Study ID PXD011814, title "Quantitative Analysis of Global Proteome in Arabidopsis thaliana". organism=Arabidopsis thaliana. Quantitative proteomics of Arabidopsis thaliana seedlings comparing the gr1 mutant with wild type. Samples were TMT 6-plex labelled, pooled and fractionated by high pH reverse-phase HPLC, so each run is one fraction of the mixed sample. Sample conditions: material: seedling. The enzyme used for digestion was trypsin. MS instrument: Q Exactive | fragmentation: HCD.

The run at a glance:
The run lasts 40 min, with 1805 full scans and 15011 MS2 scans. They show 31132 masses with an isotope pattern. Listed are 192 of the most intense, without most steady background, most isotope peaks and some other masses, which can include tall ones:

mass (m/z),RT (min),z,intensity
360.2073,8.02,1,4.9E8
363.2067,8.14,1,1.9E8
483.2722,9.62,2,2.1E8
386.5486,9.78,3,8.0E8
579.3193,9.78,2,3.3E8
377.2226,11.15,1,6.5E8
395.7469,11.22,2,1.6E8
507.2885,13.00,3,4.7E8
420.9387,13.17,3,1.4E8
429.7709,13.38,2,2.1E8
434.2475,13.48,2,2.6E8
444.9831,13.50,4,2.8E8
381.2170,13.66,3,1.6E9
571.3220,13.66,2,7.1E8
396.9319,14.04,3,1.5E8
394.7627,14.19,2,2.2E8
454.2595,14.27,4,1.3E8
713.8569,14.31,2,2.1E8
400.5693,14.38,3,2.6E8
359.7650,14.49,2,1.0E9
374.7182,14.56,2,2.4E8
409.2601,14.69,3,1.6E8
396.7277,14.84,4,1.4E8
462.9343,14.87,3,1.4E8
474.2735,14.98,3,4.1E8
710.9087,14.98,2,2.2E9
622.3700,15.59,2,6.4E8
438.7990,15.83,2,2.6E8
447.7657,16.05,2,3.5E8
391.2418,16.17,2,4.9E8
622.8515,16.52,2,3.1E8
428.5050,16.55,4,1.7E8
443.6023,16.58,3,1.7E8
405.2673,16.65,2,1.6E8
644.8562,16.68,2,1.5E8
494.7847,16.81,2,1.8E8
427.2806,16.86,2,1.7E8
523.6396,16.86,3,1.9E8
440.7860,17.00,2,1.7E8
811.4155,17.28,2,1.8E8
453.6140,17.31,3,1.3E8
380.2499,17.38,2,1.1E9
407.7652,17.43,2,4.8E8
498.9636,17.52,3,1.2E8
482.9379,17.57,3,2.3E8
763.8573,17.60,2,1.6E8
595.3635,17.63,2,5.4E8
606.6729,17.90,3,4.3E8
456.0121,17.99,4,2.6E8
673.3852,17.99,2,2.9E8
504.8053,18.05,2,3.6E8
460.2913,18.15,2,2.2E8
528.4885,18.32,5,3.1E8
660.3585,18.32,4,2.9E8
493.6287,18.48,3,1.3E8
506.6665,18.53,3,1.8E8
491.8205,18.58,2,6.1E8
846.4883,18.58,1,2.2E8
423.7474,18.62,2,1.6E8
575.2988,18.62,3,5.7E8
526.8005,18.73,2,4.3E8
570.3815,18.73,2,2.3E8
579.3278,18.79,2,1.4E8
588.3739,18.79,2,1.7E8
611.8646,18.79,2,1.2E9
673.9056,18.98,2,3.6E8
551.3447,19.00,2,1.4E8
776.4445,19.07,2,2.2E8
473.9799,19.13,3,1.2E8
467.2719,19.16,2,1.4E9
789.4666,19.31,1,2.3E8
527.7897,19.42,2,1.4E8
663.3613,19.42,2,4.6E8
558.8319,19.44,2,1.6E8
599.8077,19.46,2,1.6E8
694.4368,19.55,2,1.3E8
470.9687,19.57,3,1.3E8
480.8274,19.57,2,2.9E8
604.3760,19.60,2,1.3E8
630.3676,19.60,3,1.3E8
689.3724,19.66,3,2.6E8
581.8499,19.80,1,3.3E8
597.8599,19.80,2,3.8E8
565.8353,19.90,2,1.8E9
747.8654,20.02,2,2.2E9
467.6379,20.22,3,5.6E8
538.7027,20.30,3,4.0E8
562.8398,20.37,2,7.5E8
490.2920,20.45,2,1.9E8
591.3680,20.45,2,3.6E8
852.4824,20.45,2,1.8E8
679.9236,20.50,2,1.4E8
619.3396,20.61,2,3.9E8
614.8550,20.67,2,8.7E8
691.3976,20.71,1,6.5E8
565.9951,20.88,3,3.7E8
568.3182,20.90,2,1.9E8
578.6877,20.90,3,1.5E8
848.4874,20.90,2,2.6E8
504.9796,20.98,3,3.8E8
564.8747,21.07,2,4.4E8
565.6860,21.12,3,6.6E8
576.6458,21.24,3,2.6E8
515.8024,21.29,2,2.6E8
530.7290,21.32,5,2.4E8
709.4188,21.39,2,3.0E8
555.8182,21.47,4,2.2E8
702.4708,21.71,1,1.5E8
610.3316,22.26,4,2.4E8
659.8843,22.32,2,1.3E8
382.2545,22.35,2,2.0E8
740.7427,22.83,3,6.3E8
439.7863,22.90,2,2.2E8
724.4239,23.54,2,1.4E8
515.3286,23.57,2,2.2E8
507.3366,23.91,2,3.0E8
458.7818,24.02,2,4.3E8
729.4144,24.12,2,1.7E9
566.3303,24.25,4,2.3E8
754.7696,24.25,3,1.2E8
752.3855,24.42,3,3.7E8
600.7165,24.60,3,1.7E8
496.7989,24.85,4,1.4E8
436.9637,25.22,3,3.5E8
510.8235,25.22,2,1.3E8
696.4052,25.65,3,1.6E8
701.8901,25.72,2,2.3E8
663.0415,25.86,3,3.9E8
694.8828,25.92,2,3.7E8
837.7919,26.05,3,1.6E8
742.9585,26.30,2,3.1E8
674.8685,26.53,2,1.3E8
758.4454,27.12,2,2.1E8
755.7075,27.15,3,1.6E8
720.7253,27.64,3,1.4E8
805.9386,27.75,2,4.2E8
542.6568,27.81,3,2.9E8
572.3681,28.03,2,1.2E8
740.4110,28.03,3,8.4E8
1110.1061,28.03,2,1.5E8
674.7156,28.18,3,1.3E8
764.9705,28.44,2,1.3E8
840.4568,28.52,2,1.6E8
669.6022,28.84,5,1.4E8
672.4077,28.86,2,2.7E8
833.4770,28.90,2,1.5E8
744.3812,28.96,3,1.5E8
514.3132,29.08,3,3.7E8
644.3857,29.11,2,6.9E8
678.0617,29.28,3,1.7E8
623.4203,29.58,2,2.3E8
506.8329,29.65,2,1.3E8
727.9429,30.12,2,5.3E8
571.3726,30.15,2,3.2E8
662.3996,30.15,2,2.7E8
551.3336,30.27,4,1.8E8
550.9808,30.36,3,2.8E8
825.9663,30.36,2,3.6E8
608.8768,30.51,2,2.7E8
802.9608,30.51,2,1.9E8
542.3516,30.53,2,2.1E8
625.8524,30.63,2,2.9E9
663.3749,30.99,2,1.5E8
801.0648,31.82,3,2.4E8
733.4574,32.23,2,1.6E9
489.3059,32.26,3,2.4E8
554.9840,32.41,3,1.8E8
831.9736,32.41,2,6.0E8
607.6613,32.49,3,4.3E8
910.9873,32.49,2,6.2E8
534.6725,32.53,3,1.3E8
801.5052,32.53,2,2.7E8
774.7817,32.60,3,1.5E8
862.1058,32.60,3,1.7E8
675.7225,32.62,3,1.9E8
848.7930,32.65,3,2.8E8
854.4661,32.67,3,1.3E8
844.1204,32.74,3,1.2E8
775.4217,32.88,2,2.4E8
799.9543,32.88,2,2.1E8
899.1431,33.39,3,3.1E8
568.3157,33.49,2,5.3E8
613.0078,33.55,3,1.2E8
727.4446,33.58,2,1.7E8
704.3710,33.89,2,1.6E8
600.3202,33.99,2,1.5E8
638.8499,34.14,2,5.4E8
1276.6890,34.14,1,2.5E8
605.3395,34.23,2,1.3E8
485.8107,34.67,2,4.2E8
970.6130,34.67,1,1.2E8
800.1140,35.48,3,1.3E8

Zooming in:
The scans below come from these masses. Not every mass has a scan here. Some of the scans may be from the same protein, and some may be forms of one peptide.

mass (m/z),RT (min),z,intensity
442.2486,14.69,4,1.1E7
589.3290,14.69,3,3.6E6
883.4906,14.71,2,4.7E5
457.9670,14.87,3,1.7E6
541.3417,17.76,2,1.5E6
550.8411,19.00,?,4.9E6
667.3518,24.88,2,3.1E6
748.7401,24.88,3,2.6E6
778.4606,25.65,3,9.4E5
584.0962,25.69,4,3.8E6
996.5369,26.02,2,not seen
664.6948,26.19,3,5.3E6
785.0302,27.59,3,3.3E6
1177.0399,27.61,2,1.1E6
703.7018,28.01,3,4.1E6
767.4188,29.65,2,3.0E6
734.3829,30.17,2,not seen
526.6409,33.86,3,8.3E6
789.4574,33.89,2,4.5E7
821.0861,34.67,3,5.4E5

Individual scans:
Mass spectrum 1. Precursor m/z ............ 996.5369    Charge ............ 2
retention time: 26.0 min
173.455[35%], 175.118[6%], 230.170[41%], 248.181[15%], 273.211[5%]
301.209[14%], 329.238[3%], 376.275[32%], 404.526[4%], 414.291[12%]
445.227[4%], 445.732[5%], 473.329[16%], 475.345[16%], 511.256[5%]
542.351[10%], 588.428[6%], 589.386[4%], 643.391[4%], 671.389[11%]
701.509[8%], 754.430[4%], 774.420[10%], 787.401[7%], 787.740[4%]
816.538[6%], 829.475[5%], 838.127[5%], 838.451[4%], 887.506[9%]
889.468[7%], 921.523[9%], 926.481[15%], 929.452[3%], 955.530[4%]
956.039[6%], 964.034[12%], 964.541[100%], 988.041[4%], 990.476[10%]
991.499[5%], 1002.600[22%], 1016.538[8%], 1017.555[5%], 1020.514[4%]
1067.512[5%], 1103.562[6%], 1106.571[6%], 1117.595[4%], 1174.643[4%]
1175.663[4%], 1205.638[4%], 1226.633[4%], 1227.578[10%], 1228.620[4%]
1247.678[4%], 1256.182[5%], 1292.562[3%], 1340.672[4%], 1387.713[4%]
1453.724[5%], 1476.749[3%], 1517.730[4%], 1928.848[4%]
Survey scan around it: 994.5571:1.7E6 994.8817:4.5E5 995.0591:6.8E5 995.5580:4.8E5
Proposed sequence: [TMT6plex]-ALQEM[Oxidation]GN[Deamidated]GEDLLVK[TMT6plex] (98%)
Protein: Uncharacterized protein (C24_LOCUS1658, A0A5S9UQ30)
Explained peaks:
173.455[35%] (?), 175.118[6%] (?), 230.170[41%] (cleaved tag), 248.181[15%] (?), 273.211[5%] (a1)
301.209[14%] (b1), 329.238[3%] (?), 376.275[32%] (y1), 404.526[4%] (?), 414.291[12%] (b2)
445.227[4%] (?), 445.732[5%] (?), 473.329[16%] (?), 475.345[16%] (y2), 511.256[5%] (?)
542.351[10%] (b3), 588.428[6%] (y3), 589.386[4%] (?), 643.391[4%] (?), 671.389[11%] (b4)
701.509[8%] (y4), 754.430[4%] (b5-CH4SO), 774.420[10%] (?), 787.401[7%] (?), 787.740[4%] (?)
816.538[6%] (y5), 829.475[5%] (?), 838.127[5%] (?), 838.451[4%] (?), 887.506[9%] (?)
889.468[7%] (?), 921.523[9%] (?), 926.481[15%] (b7-CH4SO), 929.452[3%] (?), 955.530[4%] (?)
956.039[6%] (?), 964.034[12%] (?), 964.541[100%] (precursor-CH4SO++), 988.041[4%] (?), 990.476[10%] (b7)
991.499[5%] (?), 1002.600[22%] (y7), 1016.538[8%] (?), 1017.555[5%] (?), 1020.514[4%] (?)
1067.512[5%] (?), 1103.562[6%] (?), 1106.571[6%] (?), 1117.595[4%] (?), 1174.643[4%] (y9)
1175.663[4%] (?), 1205.638[4%] (?), 1226.633[4%] (?), 1227.578[10%] (?), 1228.620[4%] (?)
1247.678[4%] (?), 1256.182[5%] (?), 1292.562[3%] (?), 1340.672[4%] (?), 1387.713[4%] (?)
1453.724[5%] (?), 1476.749[3%] (?), 1517.730[4%] (b12), 1928.848[4%] (?)

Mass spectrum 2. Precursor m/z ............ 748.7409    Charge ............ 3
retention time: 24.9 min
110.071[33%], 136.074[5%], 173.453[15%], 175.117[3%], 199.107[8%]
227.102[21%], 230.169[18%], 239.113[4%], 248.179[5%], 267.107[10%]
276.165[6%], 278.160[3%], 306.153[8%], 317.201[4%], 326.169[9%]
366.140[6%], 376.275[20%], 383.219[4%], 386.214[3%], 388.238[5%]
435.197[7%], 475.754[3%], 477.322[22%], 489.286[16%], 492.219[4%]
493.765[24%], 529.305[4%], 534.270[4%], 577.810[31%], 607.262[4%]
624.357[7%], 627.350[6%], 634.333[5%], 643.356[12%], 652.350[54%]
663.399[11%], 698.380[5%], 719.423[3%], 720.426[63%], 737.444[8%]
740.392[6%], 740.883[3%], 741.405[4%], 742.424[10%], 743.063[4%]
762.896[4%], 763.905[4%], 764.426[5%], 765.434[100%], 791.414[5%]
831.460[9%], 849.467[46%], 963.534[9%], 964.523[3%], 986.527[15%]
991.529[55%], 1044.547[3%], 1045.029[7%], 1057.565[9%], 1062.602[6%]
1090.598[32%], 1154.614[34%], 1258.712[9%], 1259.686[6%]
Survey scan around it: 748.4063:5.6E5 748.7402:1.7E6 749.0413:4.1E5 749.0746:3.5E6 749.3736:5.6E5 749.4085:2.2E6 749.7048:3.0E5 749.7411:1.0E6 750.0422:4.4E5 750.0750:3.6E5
Proposed sequence: [TMT6plex]-SATYLPEVPAHEGWTK[TMT6plex] (99%)
Protein: Uncharacterized protein At2g38710 (At2g38710, Q9ZVJ2)
Explained peaks:
110.071[33%] (H immonium), 136.074[5%] (Y immonium), 173.453[15%] (?), 175.117[3%] (?), 199.107[8%] (int. PE-CO)
227.102[21%] (int. PE), 230.169[18%] (cleaved tag), 239.113[4%] (int. HE-CO), 248.179[5%] (?), 267.107[10%] (int. HE)
276.165[6%] (?), 278.160[3%] (?), 306.153[8%] (?), 317.201[4%] (b1), 326.169[9%] (int. PEV)
366.140[6%] (?), 376.275[20%] (y1), 383.219[4%] (?), 386.214[3%] (?), 388.238[5%] (b2)
435.197[7%] (int. PAHE), 475.754[3%] (?), 477.322[22%] (y2), 489.286[16%] (b3), 492.219[4%] (int. PAHEG)
493.765[24%] (y6++), 529.305[4%] (?), 534.270[4%] (?), 577.810[31%] (y8++), 607.262[4%] (?)
624.357[7%] (a4), 627.350[6%] (y9++), 634.333[5%] (b4-H2O), 643.356[12%] (?), 652.350[54%] (b4)
663.399[11%] (y3), 698.380[5%] (b11++), 719.423[3%] (?), 720.426[63%] (y4), 737.444[8%] (a5)
740.392[6%] (y11++), 740.883[3%] (?), 741.405[4%] (?), 742.424[10%] (?), 743.063[4%] (precursor-NH3+++)
762.896[4%] (b12++), 763.905[4%] (?), 764.426[5%] (?), 765.434[100%] (b5), 791.414[5%] (b13++)
831.460[9%] (y5-H2O), 849.467[46%] (y5), 963.534[9%] (a7), 964.523[3%] (?), 986.527[15%] (y6)
991.529[55%] (b7), 1044.547[3%] (?), 1045.029[7%] (?), 1057.565[9%] (y7), 1062.602[6%] (a8)
1090.598[32%] (b8), 1154.614[34%] (y8), 1258.712[9%] (?), 1259.686[6%] (?)

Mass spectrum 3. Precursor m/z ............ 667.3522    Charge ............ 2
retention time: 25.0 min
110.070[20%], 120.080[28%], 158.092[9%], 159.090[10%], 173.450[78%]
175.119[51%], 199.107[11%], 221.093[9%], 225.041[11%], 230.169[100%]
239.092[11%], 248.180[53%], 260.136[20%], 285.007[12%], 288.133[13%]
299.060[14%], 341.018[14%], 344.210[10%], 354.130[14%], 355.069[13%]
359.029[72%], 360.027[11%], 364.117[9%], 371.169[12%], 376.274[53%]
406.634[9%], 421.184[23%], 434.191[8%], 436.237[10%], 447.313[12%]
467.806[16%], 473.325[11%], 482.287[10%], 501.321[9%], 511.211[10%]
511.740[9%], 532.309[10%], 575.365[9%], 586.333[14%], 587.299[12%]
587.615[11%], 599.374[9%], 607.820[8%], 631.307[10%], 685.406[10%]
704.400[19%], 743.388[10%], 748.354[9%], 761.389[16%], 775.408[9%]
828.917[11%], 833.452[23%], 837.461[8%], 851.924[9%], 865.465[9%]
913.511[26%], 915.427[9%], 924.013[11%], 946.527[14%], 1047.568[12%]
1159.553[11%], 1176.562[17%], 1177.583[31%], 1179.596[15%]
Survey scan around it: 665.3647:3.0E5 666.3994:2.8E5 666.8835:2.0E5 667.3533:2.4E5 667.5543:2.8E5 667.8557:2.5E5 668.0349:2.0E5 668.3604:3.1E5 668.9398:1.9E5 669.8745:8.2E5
Proposed sequence: [TMT6plex]-NLEVIDMDR (90%)
Protein: NEDD8-activating enzyme E1 catalytic subunit (ECR1, O65041)
Explained peaks:
110.070[20%] (?), 120.080[28%] (?), 158.092[9%] (y1-NH3), 159.090[10%] (?), 173.450[78%] (?)
175.119[51%] (y1), 199.107[11%] (?), 221.093[9%] (?), 225.041[11%] (?), 230.169[100%] (cleaved tag)
239.092[11%] (?), 248.180[53%] (?), 260.136[20%] (?), 285.007[12%] (?), 288.133[13%] (?)
299.060[14%] (?), 341.018[14%] (?), 344.210[10%] (b1), 354.130[14%] (?), 355.069[13%] (?)
359.029[72%] (?), 360.027[11%] (?), 364.117[9%] (?), 371.169[12%] (?), 376.274[53%] (?)
406.634[9%] (?), 421.184[23%] (y3), 434.191[8%] (?), 436.237[10%] (?), 447.313[12%] (?)
467.806[16%] (?), 473.325[11%] (?), 482.287[10%] (?), 501.321[9%] (?), 511.211[10%] (?)
511.740[9%] (?), 532.309[10%] (?), 575.365[9%] (?), 586.333[14%] (b3), 587.299[12%] (?)
587.615[11%] (?), 599.374[9%] (?), 607.820[8%] (?), 631.307[10%] (?), 685.406[10%] (b4)
704.400[19%] (?), 743.388[10%] (?), 748.354[9%] (y6), 761.389[16%] (?), 775.408[9%] (?)
828.917[11%] (?), 833.452[23%] (?), 837.461[8%] (?), 851.924[9%] (?), 865.465[9%] (?)
913.511[26%] (b6), 915.427[9%] (?), 924.013[11%] (?), 946.527[14%] (?), 1047.568[12%] (?)
1159.553[11%] (?), 1176.562[17%] (?), 1177.583[31%] (?), 1179.596[15%] (?)

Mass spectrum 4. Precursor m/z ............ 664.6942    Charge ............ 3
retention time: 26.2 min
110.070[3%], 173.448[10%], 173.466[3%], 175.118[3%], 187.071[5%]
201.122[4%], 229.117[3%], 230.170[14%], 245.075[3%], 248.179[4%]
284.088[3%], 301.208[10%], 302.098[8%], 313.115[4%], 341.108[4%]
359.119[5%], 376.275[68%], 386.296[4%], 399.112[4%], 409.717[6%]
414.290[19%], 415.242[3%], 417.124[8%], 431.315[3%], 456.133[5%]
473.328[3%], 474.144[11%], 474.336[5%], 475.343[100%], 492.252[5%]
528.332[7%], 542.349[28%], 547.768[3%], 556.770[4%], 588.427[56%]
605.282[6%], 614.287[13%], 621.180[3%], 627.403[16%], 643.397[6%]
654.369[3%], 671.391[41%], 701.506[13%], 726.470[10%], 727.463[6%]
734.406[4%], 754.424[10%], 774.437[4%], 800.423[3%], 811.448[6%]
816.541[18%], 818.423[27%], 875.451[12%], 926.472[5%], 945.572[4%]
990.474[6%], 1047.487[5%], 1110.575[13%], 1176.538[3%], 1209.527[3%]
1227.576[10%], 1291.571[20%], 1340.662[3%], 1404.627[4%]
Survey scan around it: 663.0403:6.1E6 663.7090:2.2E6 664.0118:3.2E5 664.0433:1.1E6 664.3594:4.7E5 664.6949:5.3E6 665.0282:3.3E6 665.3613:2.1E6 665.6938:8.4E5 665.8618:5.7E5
Same neutral mass as scan 1, at another charge and at about the same time. Recurring here: that scan's b3, b4, b7, y1, y2, y3, y4 and y5.
Proposed sequence: [TMT6plex]-ALQEM[Oxidation]GN[Deamidated]GEDLLVK[TMT6plex] (99%)
Protein: Uncharacterized protein (C24_LOCUS1658, A0A5S9UQ30)
Explained peaks:
110.070[3%] (?), 173.448[10%] (?), 173.466[3%] (?), 175.118[3%] (?), 187.071[5%] (int. GE)
201.122[4%] (int. DL-CO), 229.117[3%] (int. DL), 230.170[14%] (cleaved tag), 245.075[3%] (int. ED), 248.179[4%] (?)
284.088[3%] (int. N[Deamidated]GE-H2O), 301.208[10%] (b1), 302.098[8%] (int. N[Deamidated]GE), 313.115[4%] (?), 341.108[4%] (?)
359.119[5%] (int. GN[Deamidated]GE), 376.275[68%] (y1), 386.296[4%] (a2), 399.112[4%] (?), 409.717[6%] (?)
414.290[19%] (b2), 415.242[3%] (?), 417.124[8%] (int. N[Deamidated]GED), 431.315[3%] (?), 456.133[5%] (?)
473.328[3%] (?), 474.144[11%] (?), 474.336[5%] (?), 475.343[100%] (y2), 492.252[5%] (?)
528.332[7%] (?), 542.349[28%] (b3), 547.768[3%] (?), 556.770[4%] (?), 588.427[56%] (y3)
605.282[6%] (?), 614.287[13%] (?), 621.180[3%] (?), 627.403[16%] (?), 643.397[6%] (a4)
654.369[3%] (b4-NH3), 671.391[41%] (b4), 701.506[13%] (y4), 726.470[10%] (?), 727.463[6%] (?)
734.406[4%] (?), 754.424[10%] (b5-CH4SO), 774.437[4%] (?), 800.423[3%] (b5-H2O), 811.448[6%] (b6-CH4SO)
816.541[18%] (y5), 818.423[27%] (b5), 875.451[12%] (b6), 926.472[5%] (b7-CH4SO), 945.572[4%] (y6)
990.474[6%] (b7), 1047.487[5%] (b8), 1110.575[13%] (?), 1176.538[3%] (b9), 1209.527[3%] (?)
1227.576[10%] (?), 1291.571[20%] (b10), 1340.662[3%] (?), 1404.627[4%] (b11)

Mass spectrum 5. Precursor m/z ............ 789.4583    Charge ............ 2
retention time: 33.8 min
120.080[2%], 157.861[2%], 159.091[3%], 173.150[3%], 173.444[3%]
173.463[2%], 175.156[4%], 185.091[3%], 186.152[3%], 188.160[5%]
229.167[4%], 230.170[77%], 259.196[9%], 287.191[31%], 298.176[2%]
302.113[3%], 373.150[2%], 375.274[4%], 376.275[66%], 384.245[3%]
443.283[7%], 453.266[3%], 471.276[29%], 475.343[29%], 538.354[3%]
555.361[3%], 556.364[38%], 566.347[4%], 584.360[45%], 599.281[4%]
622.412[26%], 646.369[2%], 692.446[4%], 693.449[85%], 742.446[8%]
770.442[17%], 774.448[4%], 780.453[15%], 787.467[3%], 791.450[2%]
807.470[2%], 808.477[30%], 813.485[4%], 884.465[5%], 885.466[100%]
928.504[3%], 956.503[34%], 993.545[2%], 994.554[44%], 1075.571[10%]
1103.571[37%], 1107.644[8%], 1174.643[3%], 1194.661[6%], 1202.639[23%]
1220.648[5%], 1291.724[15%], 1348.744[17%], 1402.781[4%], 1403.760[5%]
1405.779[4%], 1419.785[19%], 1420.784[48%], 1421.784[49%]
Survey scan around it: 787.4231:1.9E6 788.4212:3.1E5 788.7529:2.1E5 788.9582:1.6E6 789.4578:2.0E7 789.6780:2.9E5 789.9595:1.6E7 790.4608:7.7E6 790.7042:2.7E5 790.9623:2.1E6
Proposed sequence: [TMT6plex]-GPSIWDAFVK[TMT6plex] (99%)
Protein: Beta-glucosidase 44 (BGLU44, Q9LV33) (or a close relative)
Explained peaks:
120.080[2%] (F immonium), 157.861[2%] (?), 159.091[3%] (W immonium), 173.150[3%] (?), 173.444[3%] (?)
173.463[2%] (?), 175.156[4%] (?), 185.091[3%] (int. PS), 186.152[3%] (?), 188.160[5%] (?)
229.167[4%] (?), 230.170[77%] (cleaved tag), 259.196[9%] (a1), 287.191[31%] (b1), 298.176[2%] (int. PSI)
302.113[3%] (int. WD), 373.150[2%] (int. WDA), 375.274[4%] (?), 376.275[66%] (y1), 384.245[3%] (b2)
443.283[7%] (a3), 453.266[3%] (b3-H2O), 471.276[29%] (b3), 475.343[29%] (y2), 538.354[3%] (?)
555.361[3%] (?), 556.364[38%] (a4), 566.347[4%] (b4-H2O), 584.360[45%] (b4), 599.281[4%] (int. PSIWD)
622.412[26%] (y3), 646.369[2%] (y9++), 692.446[4%] (?), 693.449[85%] (y4), 742.446[8%] (a5)
770.442[17%] (b5), 774.448[4%] (?), 780.453[15%] (precursor-H2O++), 787.467[3%] (?), 791.450[2%] (y5-NH3)
807.470[2%] (?), 808.477[30%] (y5), 813.485[4%] (?), 884.465[5%] (?), 885.466[100%] (b6)
928.504[3%] (a7), 956.503[34%] (b7), 993.545[2%] (?), 994.554[44%] (y6), 1075.571[10%] (a8)
1103.571[37%] (b8), 1107.644[8%] (y7), 1174.643[3%] (a9), 1194.661[6%] (y8), 1202.639[23%] (b9)
1220.648[5%] (?), 1291.724[15%] (y9), 1348.744[17%] (?), 1402.781[4%] (?), 1403.760[5%] (?)
1405.779[4%] (?), 1419.785[19%] (?), 1420.784[48%] (?), 1421.784[49%] (?)

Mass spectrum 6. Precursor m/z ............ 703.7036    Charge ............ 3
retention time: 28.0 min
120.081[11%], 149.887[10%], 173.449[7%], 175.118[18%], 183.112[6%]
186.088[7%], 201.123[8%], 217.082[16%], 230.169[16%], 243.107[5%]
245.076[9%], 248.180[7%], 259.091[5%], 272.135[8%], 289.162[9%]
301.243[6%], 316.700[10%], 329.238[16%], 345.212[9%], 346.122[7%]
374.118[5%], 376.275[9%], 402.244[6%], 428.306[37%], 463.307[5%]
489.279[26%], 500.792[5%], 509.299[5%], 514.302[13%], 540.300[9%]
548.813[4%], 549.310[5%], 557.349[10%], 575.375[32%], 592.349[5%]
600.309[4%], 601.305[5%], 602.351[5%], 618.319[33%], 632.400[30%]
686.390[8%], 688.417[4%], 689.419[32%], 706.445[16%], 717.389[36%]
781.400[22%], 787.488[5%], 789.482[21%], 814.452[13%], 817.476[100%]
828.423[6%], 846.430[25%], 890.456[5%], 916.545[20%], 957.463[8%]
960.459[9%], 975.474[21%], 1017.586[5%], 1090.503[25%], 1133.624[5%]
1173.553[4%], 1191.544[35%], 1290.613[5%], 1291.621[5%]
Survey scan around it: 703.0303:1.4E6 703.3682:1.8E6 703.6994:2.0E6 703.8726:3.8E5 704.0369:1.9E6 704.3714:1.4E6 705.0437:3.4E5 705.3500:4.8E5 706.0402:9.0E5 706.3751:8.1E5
Proposed sequence: no peptide assigned
Several fragments fit a peptide of similar m/z: [TMT6plex]-VVFGGQVTDEEVESLNR (3+), giving 175.118 (y1), 289.162 (y2), 402.244 (y3), 428.306 (b2), 489.279 (y4), 575.375 (b3), 618.319 (y5), 632.400 (b4), 689.419 (b5), 717.389 (y6), 817.476 (b6), 846.430 (y7), 916.545 (b7), 975.474 (y8), 1017.586 (b8), 1090.503 (y9), 1191.544 (y10), 1290.613 (y11)

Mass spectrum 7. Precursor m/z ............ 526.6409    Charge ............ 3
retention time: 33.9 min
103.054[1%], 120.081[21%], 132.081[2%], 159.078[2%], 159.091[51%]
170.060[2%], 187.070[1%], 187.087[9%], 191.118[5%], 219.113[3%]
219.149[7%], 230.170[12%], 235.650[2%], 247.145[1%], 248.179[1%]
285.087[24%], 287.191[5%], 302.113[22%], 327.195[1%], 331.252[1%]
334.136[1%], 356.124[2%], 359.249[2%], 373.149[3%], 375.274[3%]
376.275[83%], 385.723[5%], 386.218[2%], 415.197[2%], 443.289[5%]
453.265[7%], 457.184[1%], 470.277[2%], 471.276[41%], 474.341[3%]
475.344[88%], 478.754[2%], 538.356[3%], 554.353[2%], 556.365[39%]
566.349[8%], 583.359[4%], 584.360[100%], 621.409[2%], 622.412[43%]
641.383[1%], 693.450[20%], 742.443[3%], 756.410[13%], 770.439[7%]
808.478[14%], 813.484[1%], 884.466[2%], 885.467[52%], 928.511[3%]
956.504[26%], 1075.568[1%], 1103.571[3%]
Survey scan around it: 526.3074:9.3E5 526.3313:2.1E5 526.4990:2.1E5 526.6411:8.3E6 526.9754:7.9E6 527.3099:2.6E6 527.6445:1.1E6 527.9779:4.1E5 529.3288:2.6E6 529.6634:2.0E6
Same neutral mass as scan 5, in a different charge state and at about the same time. Recurring here: that scan's b6, b7, b8, y1, y2, y3, y4 and y5.
Proposed sequence: [TMT6plex]-GPSIWDAFVK[TMT6plex] (99%)
Protein: Beta-glucosidase 44 (BGLU44, Q9LV33) (or a close relative)
Explained peaks:
103.054[1%] (?), 120.081[21%] (F immonium), 132.081[2%] (?), 159.078[2%] (int. DA-CO), 159.091[51%] (W immonium)
170.060[2%] (?), 187.070[1%] (int. DA), 187.087[9%] (?), 191.118[5%] (int. AF-CO), 219.113[3%] (int. AF)
219.149[7%] (int. FV-CO), 230.170[12%] (cleaved tag), 235.650[2%] (?), 247.145[1%] (int. FV), 248.179[1%] (?)
285.087[24%] (?), 287.191[5%] (b1), 302.113[22%] (int. WD), 327.195[1%] (?), 331.252[1%] (?)
334.136[1%] (?), 356.124[2%] (?), 359.249[2%] (y1-NH3), 373.149[3%] (int. WDA), 375.274[3%] (?)
376.275[83%] (y1), 385.723[5%] (?), 386.218[2%] (?), 415.197[2%] (int. IWD), 443.289[5%] (?)
453.265[7%] (b3-H2O), 457.184[1%] (?), 470.277[2%] (?), 471.276[41%] (b3), 474.341[3%] (?)
475.344[88%] (y2), 478.754[2%] (?), 538.356[3%] (?), 554.353[2%] (?), 556.365[39%] (a4)
566.349[8%] (b4-H2O), 583.359[4%] (?), 584.360[100%] (b4), 621.409[2%] (?), 622.412[43%] (y3)
641.383[1%] (?), 693.450[20%] (y4), 742.443[3%] (a5), 756.410[13%] (?), 770.439[7%] (b5)
808.478[14%] (y5), 813.484[1%] (?), 884.466[2%] (?), 885.467[52%] (b6), 928.511[3%] (a7)
956.504[26%] (b7), 1075.568[1%] (?), 1103.571[3%] (b8)

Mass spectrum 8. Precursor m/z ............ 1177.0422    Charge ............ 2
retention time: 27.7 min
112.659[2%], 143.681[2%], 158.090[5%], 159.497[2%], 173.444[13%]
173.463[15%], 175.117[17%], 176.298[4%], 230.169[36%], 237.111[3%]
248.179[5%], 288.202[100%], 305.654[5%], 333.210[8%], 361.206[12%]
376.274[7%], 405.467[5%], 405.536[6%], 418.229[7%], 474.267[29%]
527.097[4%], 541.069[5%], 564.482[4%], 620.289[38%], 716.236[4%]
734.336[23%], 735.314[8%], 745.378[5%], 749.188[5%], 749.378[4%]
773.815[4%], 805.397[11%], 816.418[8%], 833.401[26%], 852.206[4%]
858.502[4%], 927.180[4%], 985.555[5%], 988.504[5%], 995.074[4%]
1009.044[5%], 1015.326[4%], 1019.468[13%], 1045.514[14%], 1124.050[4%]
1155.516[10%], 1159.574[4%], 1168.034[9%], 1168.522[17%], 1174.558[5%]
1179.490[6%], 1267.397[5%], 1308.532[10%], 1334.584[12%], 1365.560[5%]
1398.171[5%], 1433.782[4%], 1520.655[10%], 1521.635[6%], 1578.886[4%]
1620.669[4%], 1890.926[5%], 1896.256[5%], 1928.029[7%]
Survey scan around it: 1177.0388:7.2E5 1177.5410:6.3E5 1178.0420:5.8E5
Proposed sequence: [TMT6plex]-MGSDNVWC[Carbamidomethyl]EGTAAGVDADLR (99%)
Protein: NADH dehydrogenase [ubiquinone] iron-sulfur protein 1, mitochondrial (EMB1467, Q9FGI6)
Explained peaks:
112.659[2%] (?), 143.681[2%] (?), 158.090[5%] (y1-NH3), 159.497[2%] (?), 173.444[13%] (?)
173.463[15%] (?), 175.117[17%] (y1), 176.298[4%] (?), 230.169[36%] (cleaved tag), 237.111[3%] (?)
248.179[5%] (?), 288.202[100%] (y2), 305.654[5%] (?), 333.210[8%] (a1), 361.206[12%] (b1)
376.274[7%] (?), 405.467[5%] (?), 405.536[6%] (?), 418.229[7%] (b2), 474.267[29%] (y4)
527.097[4%] (?), 541.069[5%] (?), 564.482[4%] (?), 620.289[38%] (b4), 716.236[4%] (?)
734.336[23%] (b5), 735.314[8%] (?), 745.378[5%] (y7), 749.188[5%] (?), 749.378[4%] (?)
773.815[4%] (?), 805.397[11%] (a6), 816.418[8%] (y8), 833.401[26%] (b6), 852.206[4%] (?)
858.502[4%] (?), 927.180[4%] (?), 985.555[5%] (?), 988.504[5%] (y10), 995.074[4%] (?)
1009.044[5%] (?), 1015.326[4%] (?), 1019.468[13%] (b7), 1045.514[14%] (y11), 1124.050[4%] (?)
1155.516[10%] (?), 1159.574[4%] (?), 1168.034[9%] (precursor-H2O++), 1168.522[17%] (precursor-NH3++), 1174.558[5%] (y12)
1179.490[6%] (b8), 1267.397[5%] (?), 1308.532[10%] (b9), 1334.584[12%] (y13), 1365.560[5%] (b10)
1398.171[5%] (?), 1433.782[4%] (?), 1520.655[10%] (y14), 1521.635[6%] (?), 1578.886[4%] (?)
1620.669[4%] (?), 1890.926[5%] (?), 1896.256[5%] (?), 1928.029[7%] (?)

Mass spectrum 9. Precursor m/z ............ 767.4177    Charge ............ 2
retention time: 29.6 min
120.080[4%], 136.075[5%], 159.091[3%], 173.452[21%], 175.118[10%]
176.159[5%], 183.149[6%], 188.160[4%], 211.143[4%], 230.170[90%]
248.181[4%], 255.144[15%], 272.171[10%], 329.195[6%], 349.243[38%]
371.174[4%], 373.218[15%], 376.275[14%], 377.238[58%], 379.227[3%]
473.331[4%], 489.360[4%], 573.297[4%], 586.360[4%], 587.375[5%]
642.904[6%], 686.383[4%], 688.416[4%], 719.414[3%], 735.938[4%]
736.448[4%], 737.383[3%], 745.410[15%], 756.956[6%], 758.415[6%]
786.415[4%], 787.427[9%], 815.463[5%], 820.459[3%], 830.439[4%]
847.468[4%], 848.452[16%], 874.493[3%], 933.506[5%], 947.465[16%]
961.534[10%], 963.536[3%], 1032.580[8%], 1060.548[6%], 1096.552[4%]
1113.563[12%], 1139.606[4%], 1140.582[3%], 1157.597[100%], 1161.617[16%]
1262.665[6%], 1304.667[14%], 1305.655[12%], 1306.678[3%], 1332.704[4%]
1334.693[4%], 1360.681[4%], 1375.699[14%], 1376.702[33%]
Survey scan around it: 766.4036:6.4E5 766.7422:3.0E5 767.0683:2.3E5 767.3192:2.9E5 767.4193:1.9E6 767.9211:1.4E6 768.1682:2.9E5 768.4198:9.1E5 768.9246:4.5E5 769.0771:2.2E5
Proposed sequence: [TMT6plex]-FPLC[Carbamidomethyl]TLAETPR (99%)
Protein: NEDD8-activating enzyme E1 catalytic subunit (ECR1, O65041)
Explained peaks:
120.080[4%] (F immonium), 136.075[5%] (?), 159.091[3%] (?), 173.452[21%] (?), 175.118[10%] (y1)
176.159[5%] (?), 183.149[6%] (int. PL-CO), 188.160[4%] (?), 211.143[4%] (int. PL), 230.170[90%] (cleaved tag)
248.181[4%] (?), 255.144[15%] (y2-NH3), 272.171[10%] (y2), 329.195[6%] (?), 349.243[38%] (a1)
371.174[4%] (int. PLC[Carbamidomethyl]), 373.218[15%] (y3), 376.275[14%] (?), 377.238[58%] (b1), 379.227[3%] (?)
473.331[4%] (?), 489.360[4%] (?), 573.297[4%] (y5), 586.360[4%] (?), 587.375[5%] (b3)
642.904[6%] (?), 686.383[4%] (y6), 688.416[4%] (?), 719.414[3%] (?), 735.938[4%] (?)
736.448[4%] (?), 737.383[3%] (?), 745.410[15%] (?), 756.956[6%] (?), 758.415[6%] (precursor-H2O++)
786.415[4%] (?), 787.427[9%] (y7), 815.463[5%] (?), 820.459[3%] (a5), 830.439[4%] (b5-H2O)
847.468[4%] (?), 848.452[16%] (b5), 874.493[3%] (?), 933.506[5%] (?), 947.465[16%] (y8)
961.534[10%] (b6), 963.536[3%] (?), 1032.580[8%] (b7), 1060.548[6%] (y9), 1096.552[4%] (?)
1113.563[12%] (?), 1139.606[4%] (?), 1140.582[3%] (y10-NH3), 1157.597[100%] (y10), 1161.617[16%] (b8)
1262.665[6%] (b9), 1304.667[14%] (?), 1305.655[12%] (?), 1306.678[3%] (?), 1332.704[4%] (?)
1334.693[4%] (?), 1360.681[4%] (?), 1375.699[14%] (?), 1376.702[33%] (?)

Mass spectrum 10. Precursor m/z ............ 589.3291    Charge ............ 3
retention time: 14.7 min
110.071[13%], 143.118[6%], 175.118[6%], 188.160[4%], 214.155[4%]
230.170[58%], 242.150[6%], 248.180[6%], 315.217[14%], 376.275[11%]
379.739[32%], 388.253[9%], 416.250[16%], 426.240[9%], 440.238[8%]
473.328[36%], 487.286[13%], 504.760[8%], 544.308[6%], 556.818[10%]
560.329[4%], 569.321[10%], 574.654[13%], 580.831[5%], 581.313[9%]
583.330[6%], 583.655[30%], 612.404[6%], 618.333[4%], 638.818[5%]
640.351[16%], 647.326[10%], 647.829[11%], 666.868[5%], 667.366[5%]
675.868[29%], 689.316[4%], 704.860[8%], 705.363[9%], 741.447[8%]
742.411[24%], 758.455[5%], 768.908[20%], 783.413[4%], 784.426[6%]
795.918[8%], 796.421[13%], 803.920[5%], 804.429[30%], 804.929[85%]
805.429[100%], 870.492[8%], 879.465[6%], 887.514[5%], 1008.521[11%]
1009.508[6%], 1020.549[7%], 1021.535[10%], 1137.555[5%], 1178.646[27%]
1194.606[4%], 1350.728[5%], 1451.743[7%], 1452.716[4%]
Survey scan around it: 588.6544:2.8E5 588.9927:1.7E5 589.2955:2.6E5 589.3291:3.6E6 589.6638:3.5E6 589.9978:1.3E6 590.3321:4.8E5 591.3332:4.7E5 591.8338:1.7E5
Proposed sequence: [TMT6plex]-WATPGHEERPK[TMT6plex] (99%)
Protein: Uncharacterized protein F15B8.20 (F15B8.20, Q9SVZ3)
Explained peaks:
110.071[13%] (H immonium), 143.118[6%] (?), 175.118[6%] (?), 188.160[4%] (?), 214.155[4%] (?)
230.170[58%] (cleaved tag), 242.150[6%] (?), 248.180[6%] (?), 315.217[14%] (y3++), 376.275[11%] (y1)
379.739[32%] (y4++), 388.253[9%] (a1), 416.250[16%] (b1), 426.240[9%] (?), 440.238[8%] (b6++)
473.328[36%] (y2), 487.286[13%] (b2), 504.760[8%] (b7++), 544.308[6%] (?), 556.818[10%] (?)
560.329[4%] (?), 569.321[10%] (?), 574.654[13%] (?), 580.831[5%] (?), 581.313[9%] (y8-NH3++)
583.330[6%] (precursor-H2O+++), 583.655[30%] (precursor-NH3+++), 612.404[6%] (y3-NH3), 618.333[4%] (?), 638.818[5%] (b9-NH3++)
640.351[16%] (y9++), 647.326[10%] (b9++), 647.829[11%] (b9++ isotope), 666.868[5%] (y10-H2O++), 667.366[5%] (y10-H2O++ isotope)
675.868[29%] (y10++), 689.316[4%] (?), 704.860[8%] (?), 705.363[9%] (?), 741.447[8%] (y4-NH3)
742.411[24%] (b5), 758.455[5%] (?), 768.908[20%] (?), 783.413[4%] (?), 784.426[6%] (?)
795.918[8%] (?), 796.421[13%] (?), 803.920[5%] (?), 804.429[30%] (?), 804.929[85%] (?)
805.429[100%] (?), 870.492[8%] (y5-NH3), 879.465[6%] (b6), 887.514[5%] (y5), 1008.521[11%] (b7)
1009.508[6%] (?), 1020.549[7%] (?), 1021.535[10%] (?), 1137.555[5%] (b8), 1178.646[27%] (y8)
1194.606[4%] (?), 1350.728[5%] (y10), 1451.743[7%] (?), 1452.716[4%] (?)

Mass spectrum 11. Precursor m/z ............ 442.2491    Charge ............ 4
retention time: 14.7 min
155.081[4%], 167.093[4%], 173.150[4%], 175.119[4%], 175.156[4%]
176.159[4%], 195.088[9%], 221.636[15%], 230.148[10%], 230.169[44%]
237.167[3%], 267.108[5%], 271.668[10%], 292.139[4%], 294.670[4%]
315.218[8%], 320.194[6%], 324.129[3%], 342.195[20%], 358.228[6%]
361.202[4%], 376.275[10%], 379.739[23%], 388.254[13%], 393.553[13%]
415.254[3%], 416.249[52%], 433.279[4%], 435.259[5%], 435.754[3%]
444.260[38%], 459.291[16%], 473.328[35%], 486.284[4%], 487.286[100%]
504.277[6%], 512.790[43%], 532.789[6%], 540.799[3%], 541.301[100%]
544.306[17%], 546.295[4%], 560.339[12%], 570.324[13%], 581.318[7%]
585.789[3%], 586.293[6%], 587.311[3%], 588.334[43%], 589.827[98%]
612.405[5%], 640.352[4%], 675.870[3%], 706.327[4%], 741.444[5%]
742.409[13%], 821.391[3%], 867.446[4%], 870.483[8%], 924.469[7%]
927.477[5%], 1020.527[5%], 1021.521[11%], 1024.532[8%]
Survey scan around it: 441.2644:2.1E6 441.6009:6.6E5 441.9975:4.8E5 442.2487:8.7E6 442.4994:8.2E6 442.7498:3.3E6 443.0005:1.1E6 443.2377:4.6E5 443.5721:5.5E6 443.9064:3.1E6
Same neutral mass as scan 10, at another charge and at about the same time. Shared peaks include that scan's b2, b5, y1, y2, y3++, y4++, y9++ and y10++.
Proposed sequence: [TMT6plex]-WATPGHEERPK[TMT6plex] (99%)
Protein: Uncharacterized protein F15B8.20 (F15B8.20, Q9SVZ3)
Explained peaks:
155.081[4%] (int. PG), 167.093[4%] (int. GH-CO), 173.150[4%] (?), 175.119[4%] (?), 175.156[4%] (?)
176.159[4%] (?), 195.088[9%] (int. GH), 221.636[15%] (?), 230.148[10%] (?), 230.169[44%] (cleaved tag)
237.167[3%] (y2++), 267.108[5%] (int. HE), 271.668[10%] (?), 292.139[4%] (int. PGH), 294.670[4%] (?)
315.218[8%] (y3++), 320.194[6%] (?), 324.129[3%] (int. GHE), 342.195[20%] (y6+++), 358.228[6%] (?)
361.202[4%] (y7+++), 376.275[10%] (y1), 379.739[23%] (y4++), 388.254[13%] (a1), 393.553[13%] (y8+++)
415.254[3%] (?), 416.249[52%] (b1), 433.279[4%] (?), 435.259[5%] (y5-H2O++), 435.754[3%] (?)
444.260[38%] (y5++), 459.291[16%] (a2), 473.328[35%] (y2), 486.284[4%] (?), 487.286[100%] (b2)
504.277[6%] (y6-NH3++), 512.790[43%] (y6++), 532.789[6%] (y7-NH3++), 540.799[3%] (?), 541.301[100%] (y7++)
544.306[17%] (?), 546.295[4%] (?), 560.339[12%] (a3), 570.324[13%] (b3-H2O), 581.318[7%] (y8-NH3++)
585.789[3%] (?), 586.293[6%] (?), 587.311[3%] (?), 588.334[43%] (b3), 589.827[98%] (y8++)
612.405[5%] (y3-NH3), 640.352[4%] (y9++), 675.870[3%] (y10++), 706.327[4%] (int. PGHEER), 741.444[5%] (y4-NH3)
742.409[13%] (b5), 821.391[3%] (?), 867.446[4%] (?), 870.483[8%] (y5-NH3), 924.469[7%] (?)
927.477[5%] (?), 1020.527[5%] (?), 1021.521[11%] (?), 1024.532[8%] (?)

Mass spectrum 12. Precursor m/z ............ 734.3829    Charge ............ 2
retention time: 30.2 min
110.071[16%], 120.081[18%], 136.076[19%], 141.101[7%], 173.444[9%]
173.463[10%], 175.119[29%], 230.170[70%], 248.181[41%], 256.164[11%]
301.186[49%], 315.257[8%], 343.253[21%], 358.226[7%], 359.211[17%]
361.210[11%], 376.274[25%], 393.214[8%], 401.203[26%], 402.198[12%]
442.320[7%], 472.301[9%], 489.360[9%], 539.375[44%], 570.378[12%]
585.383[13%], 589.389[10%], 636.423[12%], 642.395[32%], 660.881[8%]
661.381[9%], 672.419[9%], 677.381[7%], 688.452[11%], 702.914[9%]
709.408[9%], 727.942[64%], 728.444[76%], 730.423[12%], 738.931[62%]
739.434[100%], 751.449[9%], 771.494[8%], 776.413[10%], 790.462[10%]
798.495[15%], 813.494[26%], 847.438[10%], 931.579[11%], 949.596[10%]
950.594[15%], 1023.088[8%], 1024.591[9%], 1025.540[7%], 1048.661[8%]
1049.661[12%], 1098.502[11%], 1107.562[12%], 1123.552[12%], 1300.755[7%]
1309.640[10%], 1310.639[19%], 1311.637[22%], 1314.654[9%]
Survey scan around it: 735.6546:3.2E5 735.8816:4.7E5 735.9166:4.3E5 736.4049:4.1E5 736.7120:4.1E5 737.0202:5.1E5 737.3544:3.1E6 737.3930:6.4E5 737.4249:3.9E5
Proposed sequence: [TMT6plex]-MAALC[Carbamidomethyl]AFEVAR (90%)
Protein: hypothetical protein (AT9943_LOCUS23186, A0A7G2FN03)
Explained peaks:
110.071[16%] (?), 120.081[18%] (F immonium), 136.076[19%] (?), 141.101[7%] (?), 173.444[9%] (?)
173.463[10%] (?), 175.119[29%] (y1), 230.170[70%] (cleaved tag), 248.181[41%] (?), 256.164[11%] (?)
301.186[49%] (?), 315.257[8%] (?), 343.253[21%] (?), 358.226[7%] (?), 359.211[17%] (?)
361.210[11%] (b1), 376.274[25%] (?), 393.214[8%] (?), 401.203[26%] (?), 402.198[12%] (?)
442.320[7%] (?), 472.301[9%] (?), 489.360[9%] (?), 539.375[44%] (?), 570.378[12%] (?)
585.383[13%] (?), 589.389[10%] (?), 636.423[12%] (?), 642.395[32%] (?), 660.881[8%] (?)
661.381[9%] (?), 672.419[9%] (?), 677.381[7%] (?), 688.452[11%] (?), 702.914[9%] (?)
709.408[9%] (?), 727.942[64%] (?), 728.444[76%] (?), 730.423[12%] (?), 738.931[62%] (?)
739.434[100%] (?), 751.449[9%] (?), 771.494[8%] (?), 776.413[10%] (b5), 790.462[10%] (?)
798.495[15%] (?), 813.494[26%] (?), 847.438[10%] (b6), 931.579[11%] (?), 949.596[10%] (?)
950.594[15%] (?), 1023.088[8%] (?), 1024.591[9%] (?), 1025.540[7%] (?), 1048.661[8%] (?)
1049.661[12%] (?), 1098.502[11%] (?), 1107.562[12%] (y10), 1123.552[12%] (b8), 1300.755[7%] (?)
1309.640[10%] (?), 1310.639[19%] (?), 1311.637[22%] (?), 1314.654[9%] (?)

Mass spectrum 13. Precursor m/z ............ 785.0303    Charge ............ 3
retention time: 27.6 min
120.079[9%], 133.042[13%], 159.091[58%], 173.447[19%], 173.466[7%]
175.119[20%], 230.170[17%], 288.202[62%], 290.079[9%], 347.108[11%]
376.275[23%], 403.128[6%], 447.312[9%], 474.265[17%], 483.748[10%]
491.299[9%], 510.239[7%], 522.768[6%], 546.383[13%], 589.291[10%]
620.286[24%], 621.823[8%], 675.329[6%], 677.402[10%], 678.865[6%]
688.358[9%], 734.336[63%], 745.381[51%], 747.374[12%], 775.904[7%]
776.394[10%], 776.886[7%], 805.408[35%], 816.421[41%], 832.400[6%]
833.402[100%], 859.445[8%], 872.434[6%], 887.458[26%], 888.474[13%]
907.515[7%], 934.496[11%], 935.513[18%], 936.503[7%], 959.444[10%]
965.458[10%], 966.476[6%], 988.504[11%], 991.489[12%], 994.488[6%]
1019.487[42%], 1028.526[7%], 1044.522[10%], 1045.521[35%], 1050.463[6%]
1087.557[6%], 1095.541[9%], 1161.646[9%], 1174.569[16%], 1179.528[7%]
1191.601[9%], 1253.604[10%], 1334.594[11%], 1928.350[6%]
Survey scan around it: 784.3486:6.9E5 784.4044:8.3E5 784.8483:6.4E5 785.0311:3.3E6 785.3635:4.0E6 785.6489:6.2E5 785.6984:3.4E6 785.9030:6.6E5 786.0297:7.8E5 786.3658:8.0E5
The same neutral mass as scan 8, at another charge and at about the same time. Shared peaks include that scan's y2, y4, y7, y8, y10, y11, y12 and y13.
Proposed sequence: [TMT6plex]-MGSDNVWC[Carbamidomethyl]EGTAAGVDADLR (99%)
Protein: NADH dehydrogenase [ubiquinone] iron-sulfur protein 1, mitochondrial (EMB1467, Q9FGI6)
Explained peaks:
120.079[9%] (?), 133.042[13%] (C(cam) immonium), 159.091[58%] (W immonium), 173.447[19%] (?), 173.466[7%] (?)
175.119[20%] (y1), 230.170[17%] (cleaved tag), 288.202[62%] (y2), 290.079[9%] (int. C[Carbamidomethyl]E), 347.108[11%] (?)
376.275[23%] (?), 403.128[6%] (?), 447.312[9%] (?), 474.265[17%] (y4), 483.748[10%] (?)
491.299[9%] (?), 510.239[7%] (?), 522.768[6%] (?), 546.383[13%] (?), 589.291[10%] (y5)
620.286[24%] (b4), 621.823[8%] (?), 675.329[6%] (?), 677.402[10%] (?), 678.865[6%] (?)
688.358[9%] (y6), 734.336[63%] (b5), 745.381[51%] (y7), 747.374[12%] (?), 775.904[7%] (?)
776.394[10%] (?), 776.886[7%] (?), 805.408[35%] (a6), 816.421[41%] (y8), 832.400[6%] (?)
833.402[100%] (b6), 859.445[8%] (?), 872.434[6%] (?), 887.458[26%] (y9), 888.474[13%] (?)
907.515[7%] (?), 934.496[11%] (?), 935.513[18%] (?), 936.503[7%] (?), 959.444[10%] (?)
965.458[10%] (?), 966.476[6%] (?), 988.504[11%] (y10), 991.489[12%] (a7), 994.488[6%] (?)
1019.487[42%] (b7), 1028.526[7%] (?), 1044.522[10%] (?), 1045.521[35%] (y11), 1050.463[6%] (?)
1087.557[6%] (?), 1095.541[9%] (?), 1161.646[9%] (?), 1174.569[16%] (y12), 1179.528[7%] (?)
1191.601[9%] (?), 1253.604[10%] (?), 1334.594[11%] (y13), 1928.350[6%] (?)

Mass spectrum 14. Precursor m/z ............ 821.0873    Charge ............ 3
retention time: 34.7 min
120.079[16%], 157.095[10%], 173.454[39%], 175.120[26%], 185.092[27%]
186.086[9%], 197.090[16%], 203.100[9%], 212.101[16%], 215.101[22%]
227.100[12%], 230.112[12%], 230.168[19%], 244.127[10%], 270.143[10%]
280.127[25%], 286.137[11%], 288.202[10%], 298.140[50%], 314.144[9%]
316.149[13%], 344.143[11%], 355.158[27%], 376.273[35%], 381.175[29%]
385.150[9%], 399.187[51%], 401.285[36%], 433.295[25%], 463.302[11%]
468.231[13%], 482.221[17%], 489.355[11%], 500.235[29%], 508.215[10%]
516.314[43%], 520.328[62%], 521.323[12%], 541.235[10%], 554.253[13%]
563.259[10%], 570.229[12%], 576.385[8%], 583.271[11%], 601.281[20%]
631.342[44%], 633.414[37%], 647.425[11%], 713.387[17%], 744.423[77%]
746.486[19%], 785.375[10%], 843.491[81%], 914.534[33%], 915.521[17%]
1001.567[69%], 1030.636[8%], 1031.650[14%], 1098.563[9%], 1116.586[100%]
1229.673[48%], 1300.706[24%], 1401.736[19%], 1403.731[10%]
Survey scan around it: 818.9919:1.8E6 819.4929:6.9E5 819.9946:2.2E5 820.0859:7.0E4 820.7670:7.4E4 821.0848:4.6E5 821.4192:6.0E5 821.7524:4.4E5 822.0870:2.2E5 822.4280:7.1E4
Proposed sequence: [Acetyl]-ATTTTTQGQQTAIDSAVLDDIIR (99%)
Protein: Serine/threonine-protein phosphatase PP1 isozyme 4 (TOPP4, P48484)
Explained peaks:
120.079[16%] (?), 157.095[10%] (?), 173.454[39%] (?), 175.120[26%] (y1), 185.092[27%] (int. TT-H2O)
186.086[9%] (int. QG), 197.090[16%] (b2-H2O), 203.100[9%] (int. TT), 212.101[16%] (int. TQ-H2O), 215.101[22%] (b2)
227.100[12%] (?), 230.112[12%] (int. TQ), 230.168[19%] (?), 244.127[10%] (?), 270.143[10%] (?)
280.127[25%] (?), 286.137[11%] (?), 288.202[10%] (y2), 298.140[50%] (b3-H2O), 314.144[9%] (int. QGQ)
316.149[13%] (b3), 344.143[11%] (int. LDD), 355.158[27%] (?), 376.273[35%] (?), 381.175[29%] (?)
385.150[9%] (?), 399.187[51%] (b4-H2O), 401.285[36%] (y3), 433.295[25%] (?), 463.302[11%] (?)
468.231[13%] (?), 482.221[17%] (?), 489.355[11%] (?), 500.235[29%] (b5-H2O), 508.215[10%] (?)
516.314[43%] (y4), 520.328[62%] (?), 521.323[12%] (?), 541.235[10%] (?), 554.253[13%] (?)
563.259[10%] (?), 570.229[12%] (?), 576.385[8%] (?), 583.271[11%] (?), 601.281[20%] (b6-H2O)
631.342[44%] (y5), 633.414[37%] (?), 647.425[11%] (?), 713.387[17%] (?), 744.423[77%] (y6)
746.486[19%] (?), 785.375[10%] (?), 843.491[81%] (y7), 914.534[33%] (y8), 915.521[17%] (?)
1001.567[69%] (y9), 1030.636[8%] (?), 1031.650[14%] (?), 1098.563[9%] (y10-H2O), 1116.586[100%] (y10)
1229.673[48%] (y11), 1300.706[24%] (y12), 1401.736[19%] (?), 1403.731[10%] (?)

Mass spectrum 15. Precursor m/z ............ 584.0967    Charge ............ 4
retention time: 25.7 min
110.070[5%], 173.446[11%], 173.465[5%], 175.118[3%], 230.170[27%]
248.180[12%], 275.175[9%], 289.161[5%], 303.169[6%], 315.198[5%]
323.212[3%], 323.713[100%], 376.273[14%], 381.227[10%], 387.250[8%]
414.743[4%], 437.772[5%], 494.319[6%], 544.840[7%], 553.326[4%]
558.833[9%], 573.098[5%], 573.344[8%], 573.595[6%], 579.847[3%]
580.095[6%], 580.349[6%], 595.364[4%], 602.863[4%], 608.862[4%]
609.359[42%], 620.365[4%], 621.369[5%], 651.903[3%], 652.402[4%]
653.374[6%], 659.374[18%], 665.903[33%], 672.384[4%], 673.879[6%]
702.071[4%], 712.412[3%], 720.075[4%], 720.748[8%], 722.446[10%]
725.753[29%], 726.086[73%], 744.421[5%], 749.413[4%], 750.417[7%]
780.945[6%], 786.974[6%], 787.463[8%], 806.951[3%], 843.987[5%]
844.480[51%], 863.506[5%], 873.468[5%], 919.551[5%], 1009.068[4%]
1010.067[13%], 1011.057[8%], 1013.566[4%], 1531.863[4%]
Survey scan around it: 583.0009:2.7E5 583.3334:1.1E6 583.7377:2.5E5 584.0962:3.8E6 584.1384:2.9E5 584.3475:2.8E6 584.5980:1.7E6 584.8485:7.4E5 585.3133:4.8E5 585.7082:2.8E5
Proposed sequence: [TMT6plex]-GK[TMT6plex]ETLTELIEDNRK[TMT6plex] (99%)
Protein: UDP-glycosyltransferase 75D1 (UGT75D1, O23406)
Explained peaks:
110.070[5%] (?), 173.446[11%] (?), 173.465[5%] (?), 175.118[3%] (?), 230.170[27%] (cleaved tag)
248.180[12%] (?), 275.175[9%] (?), 289.161[5%] (?), 303.169[6%] (?), 315.198[5%] (y3-NH3++)
323.212[3%] (?), 323.713[100%] (y3++), 376.273[14%] (y1), 381.227[10%] (y4++), 387.250[8%] (b3++)
414.743[4%] (?), 437.772[5%] (b4++), 494.319[6%] (b5++), 544.840[7%] (b6++), 553.326[4%] (?)
558.833[9%] (y7++), 573.098[5%] (?), 573.344[8%] (?), 573.595[6%] (?), 579.847[3%] (precursor-NH3++++)
580.095[6%] (precursor-NH3++++ isotope), 580.349[6%] (precursor-NH3++++ 2nd isotope), 595.364[4%] (?), 602.863[4%] (?), 608.862[4%] (?)
609.359[42%] (b7++), 620.365[4%] (?), 621.369[5%] (?), 651.903[3%] (?), 652.402[4%] (?)
653.374[6%] (b13+++), 659.374[18%] (?), 665.903[33%] (b8++), 672.384[4%] (?), 673.879[6%] (y9++)
702.071[4%] (?), 712.412[3%] (?), 720.075[4%] (?), 720.748[8%] (?), 722.446[10%] (b9++)
725.753[29%] (?), 726.086[73%] (?), 744.421[5%] (y4-NH3), 749.413[4%] (?), 750.417[7%] (?)
780.945[6%] (y11++), 786.974[6%] (b10++), 787.463[8%] (?), 806.951[3%] (?), 843.987[5%] (?)
844.480[51%] (b11++), 863.506[5%] (?), 873.468[5%] (y5-NH3), 919.551[5%] (?), 1009.068[4%] (?)
1010.067[13%] (?), 1011.057[8%] (?), 1013.566[4%] (?), 1531.863[4%] (?)

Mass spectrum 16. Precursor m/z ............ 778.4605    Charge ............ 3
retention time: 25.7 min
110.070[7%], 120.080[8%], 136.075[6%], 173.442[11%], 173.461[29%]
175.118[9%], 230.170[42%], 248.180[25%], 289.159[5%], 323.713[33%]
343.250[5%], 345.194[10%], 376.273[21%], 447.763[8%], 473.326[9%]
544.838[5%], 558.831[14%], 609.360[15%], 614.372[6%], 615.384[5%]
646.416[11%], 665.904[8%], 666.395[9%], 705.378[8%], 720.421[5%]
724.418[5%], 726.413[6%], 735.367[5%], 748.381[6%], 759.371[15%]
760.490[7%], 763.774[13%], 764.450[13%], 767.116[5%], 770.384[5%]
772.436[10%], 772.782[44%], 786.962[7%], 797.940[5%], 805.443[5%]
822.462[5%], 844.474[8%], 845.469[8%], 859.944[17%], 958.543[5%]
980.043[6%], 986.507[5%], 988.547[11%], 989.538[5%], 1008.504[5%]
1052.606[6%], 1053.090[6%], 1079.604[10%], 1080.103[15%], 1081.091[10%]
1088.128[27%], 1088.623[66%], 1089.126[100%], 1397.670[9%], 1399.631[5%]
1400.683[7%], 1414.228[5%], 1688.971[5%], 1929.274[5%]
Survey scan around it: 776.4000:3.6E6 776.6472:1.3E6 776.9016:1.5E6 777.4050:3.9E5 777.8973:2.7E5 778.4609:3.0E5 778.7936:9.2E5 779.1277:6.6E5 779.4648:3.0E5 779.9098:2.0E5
Same neutral mass as scan 15, at another charge and at about the same time. The peaks in common include scan 15's b6++, b7++, b8++, b10++, b11++, y1, y3++ and y7++.
Proposed sequence: [TMT6plex]-GK[TMT6plex]ETLTELIEDNRK[TMT6plex] (99%)
Protein: UDP-glycosyltransferase 75D1 (UGT75D1, O23406)
Explained peaks:
110.070[7%] (?), 120.080[8%] (?), 136.075[6%] (?), 173.442[11%] (?), 173.461[29%] (?)
175.118[9%] (?), 230.170[42%] (cleaved tag), 248.180[25%] (?), 289.159[5%] (?), 323.713[33%] (y3++)
343.250[5%] (?), 345.194[10%] (?), 376.273[21%] (y1), 447.763[8%] (?), 473.326[9%] (?)
544.838[5%] (b6++), 558.831[14%] (y7++), 609.360[15%] (b7++), 614.372[6%] (?), 615.384[5%] (?)
646.416[11%] (y3), 665.904[8%] (b8++), 666.395[9%] (?), 705.378[8%] (?), 720.421[5%] (?)
724.418[5%] (?), 726.413[6%] (?), 735.367[5%] (?), 748.381[6%] (?), 759.371[15%] (?)
760.490[7%] (?), 763.774[13%] (?), 764.450[13%] (?), 767.116[5%] (?), 770.384[5%] (?)
772.436[10%] (y11-NH3++), 772.782[44%] (precursor-NH3+++), 786.962[7%] (b10++), 797.940[5%] (?), 805.443[5%] (?)
822.462[5%] (?), 844.474[8%] (b11++), 845.469[8%] (y12++), 859.944[17%] (?), 958.543[5%] (?)
980.043[6%] (?), 986.507[5%] (?), 988.547[11%] (?), 989.538[5%] (?), 1008.504[5%] (?)
1052.606[6%] (?), 1053.090[6%] (?), 1079.604[10%] (?), 1080.103[15%] (?), 1081.091[10%] (?)
1088.128[27%] (?), 1088.623[66%] (?), 1089.126[100%] (?), 1397.670[9%] (?), 1399.631[5%] (?)
1400.683[7%] (?), 1414.228[5%] (?), 1688.971[5%] (?), 1929.274[5%] (?)

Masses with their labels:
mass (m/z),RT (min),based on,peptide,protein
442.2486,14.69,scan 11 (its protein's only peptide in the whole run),[TMT6plex]-WATPGHEERPK[TMT6plex],F15B8.20 (rests on one peptide)
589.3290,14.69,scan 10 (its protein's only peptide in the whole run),[TMT6plex]-WATPGHEERPK[TMT6plex],F15B8.20 (rests on one peptide)
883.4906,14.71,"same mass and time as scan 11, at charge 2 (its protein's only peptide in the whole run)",[TMT6plex]-WATPGHEERPK[TMT6plex],F15B8.20 (rests on one peptide)
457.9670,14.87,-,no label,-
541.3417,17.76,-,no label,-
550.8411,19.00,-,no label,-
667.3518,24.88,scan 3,[TMT6plex]-NLEVIDMDR,ECR1
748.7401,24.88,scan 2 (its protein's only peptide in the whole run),[TMT6plex]-SATYLPEVPAHEGWTK[TMT6plex],At2g38710 (rests on one peptide)
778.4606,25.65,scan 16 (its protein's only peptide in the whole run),[TMT6plex]-GK[TMT6plex]ETLTELIEDNRK[TMT6plex],UGT75D1 (rests on one peptide)
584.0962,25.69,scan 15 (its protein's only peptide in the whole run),[TMT6plex]-GK[TMT6plex]ETLTELIEDNRK[TMT6plex],UGT75D1 (rests on one peptide)
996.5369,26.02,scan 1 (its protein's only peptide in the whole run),[TMT6plex]-ALQEM[Oxidation]GN[Deamidated]GEDLLVK[TMT6plex],Uncharacterized protein (A0A5S9UQ30) (rests on one peptide)
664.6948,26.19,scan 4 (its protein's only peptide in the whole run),[TMT6plex]-ALQEM[Oxidation]GN[Deamidated]GEDLLVK[TMT6plex],Uncharacterized protein (A0A5S9UQ30) (rests on one peptide)
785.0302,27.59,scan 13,[TMT6plex]-MGSDNVWC[Carbamidomethyl]EGTAAGVDADLR,EMB1467
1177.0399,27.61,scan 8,[TMT6plex]-MGSDNVWC[Carbamidomethyl]EGTAAGVDADLR,EMB1467
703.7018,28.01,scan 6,no label,-
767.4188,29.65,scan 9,[TMT6plex]-FPLC[Carbamidomethyl]TLAETPR,ECR1
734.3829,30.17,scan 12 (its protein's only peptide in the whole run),[TMT6plex]-MAALC[Carbamidomethyl]AFEVAR,hypothetical protein (A0A7G2FN03) (rests on one peptide)
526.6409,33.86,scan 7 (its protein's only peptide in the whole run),[TMT6plex]-GPSIWDAFVK[TMT6plex],BGLU44 (or a close relative) (rests on one peptide)
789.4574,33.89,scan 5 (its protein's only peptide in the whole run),[TMT6plex]-GPSIWDAFVK[TMT6plex],BGLU44 (or a close relative) (rests on one peptide)
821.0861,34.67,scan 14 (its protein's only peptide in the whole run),[Acetyl]-ATTTTTQGQQTAIDSAVLDDIIR,TOPP4 (rests on one peptide)

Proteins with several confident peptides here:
- Scans 3 and 9: 2 peptides of NEDD8-activating enzyme E1 catalytic subunit (ECR1, O65041). These scans cover residues 72-80 and 212-222 of its 454 residues.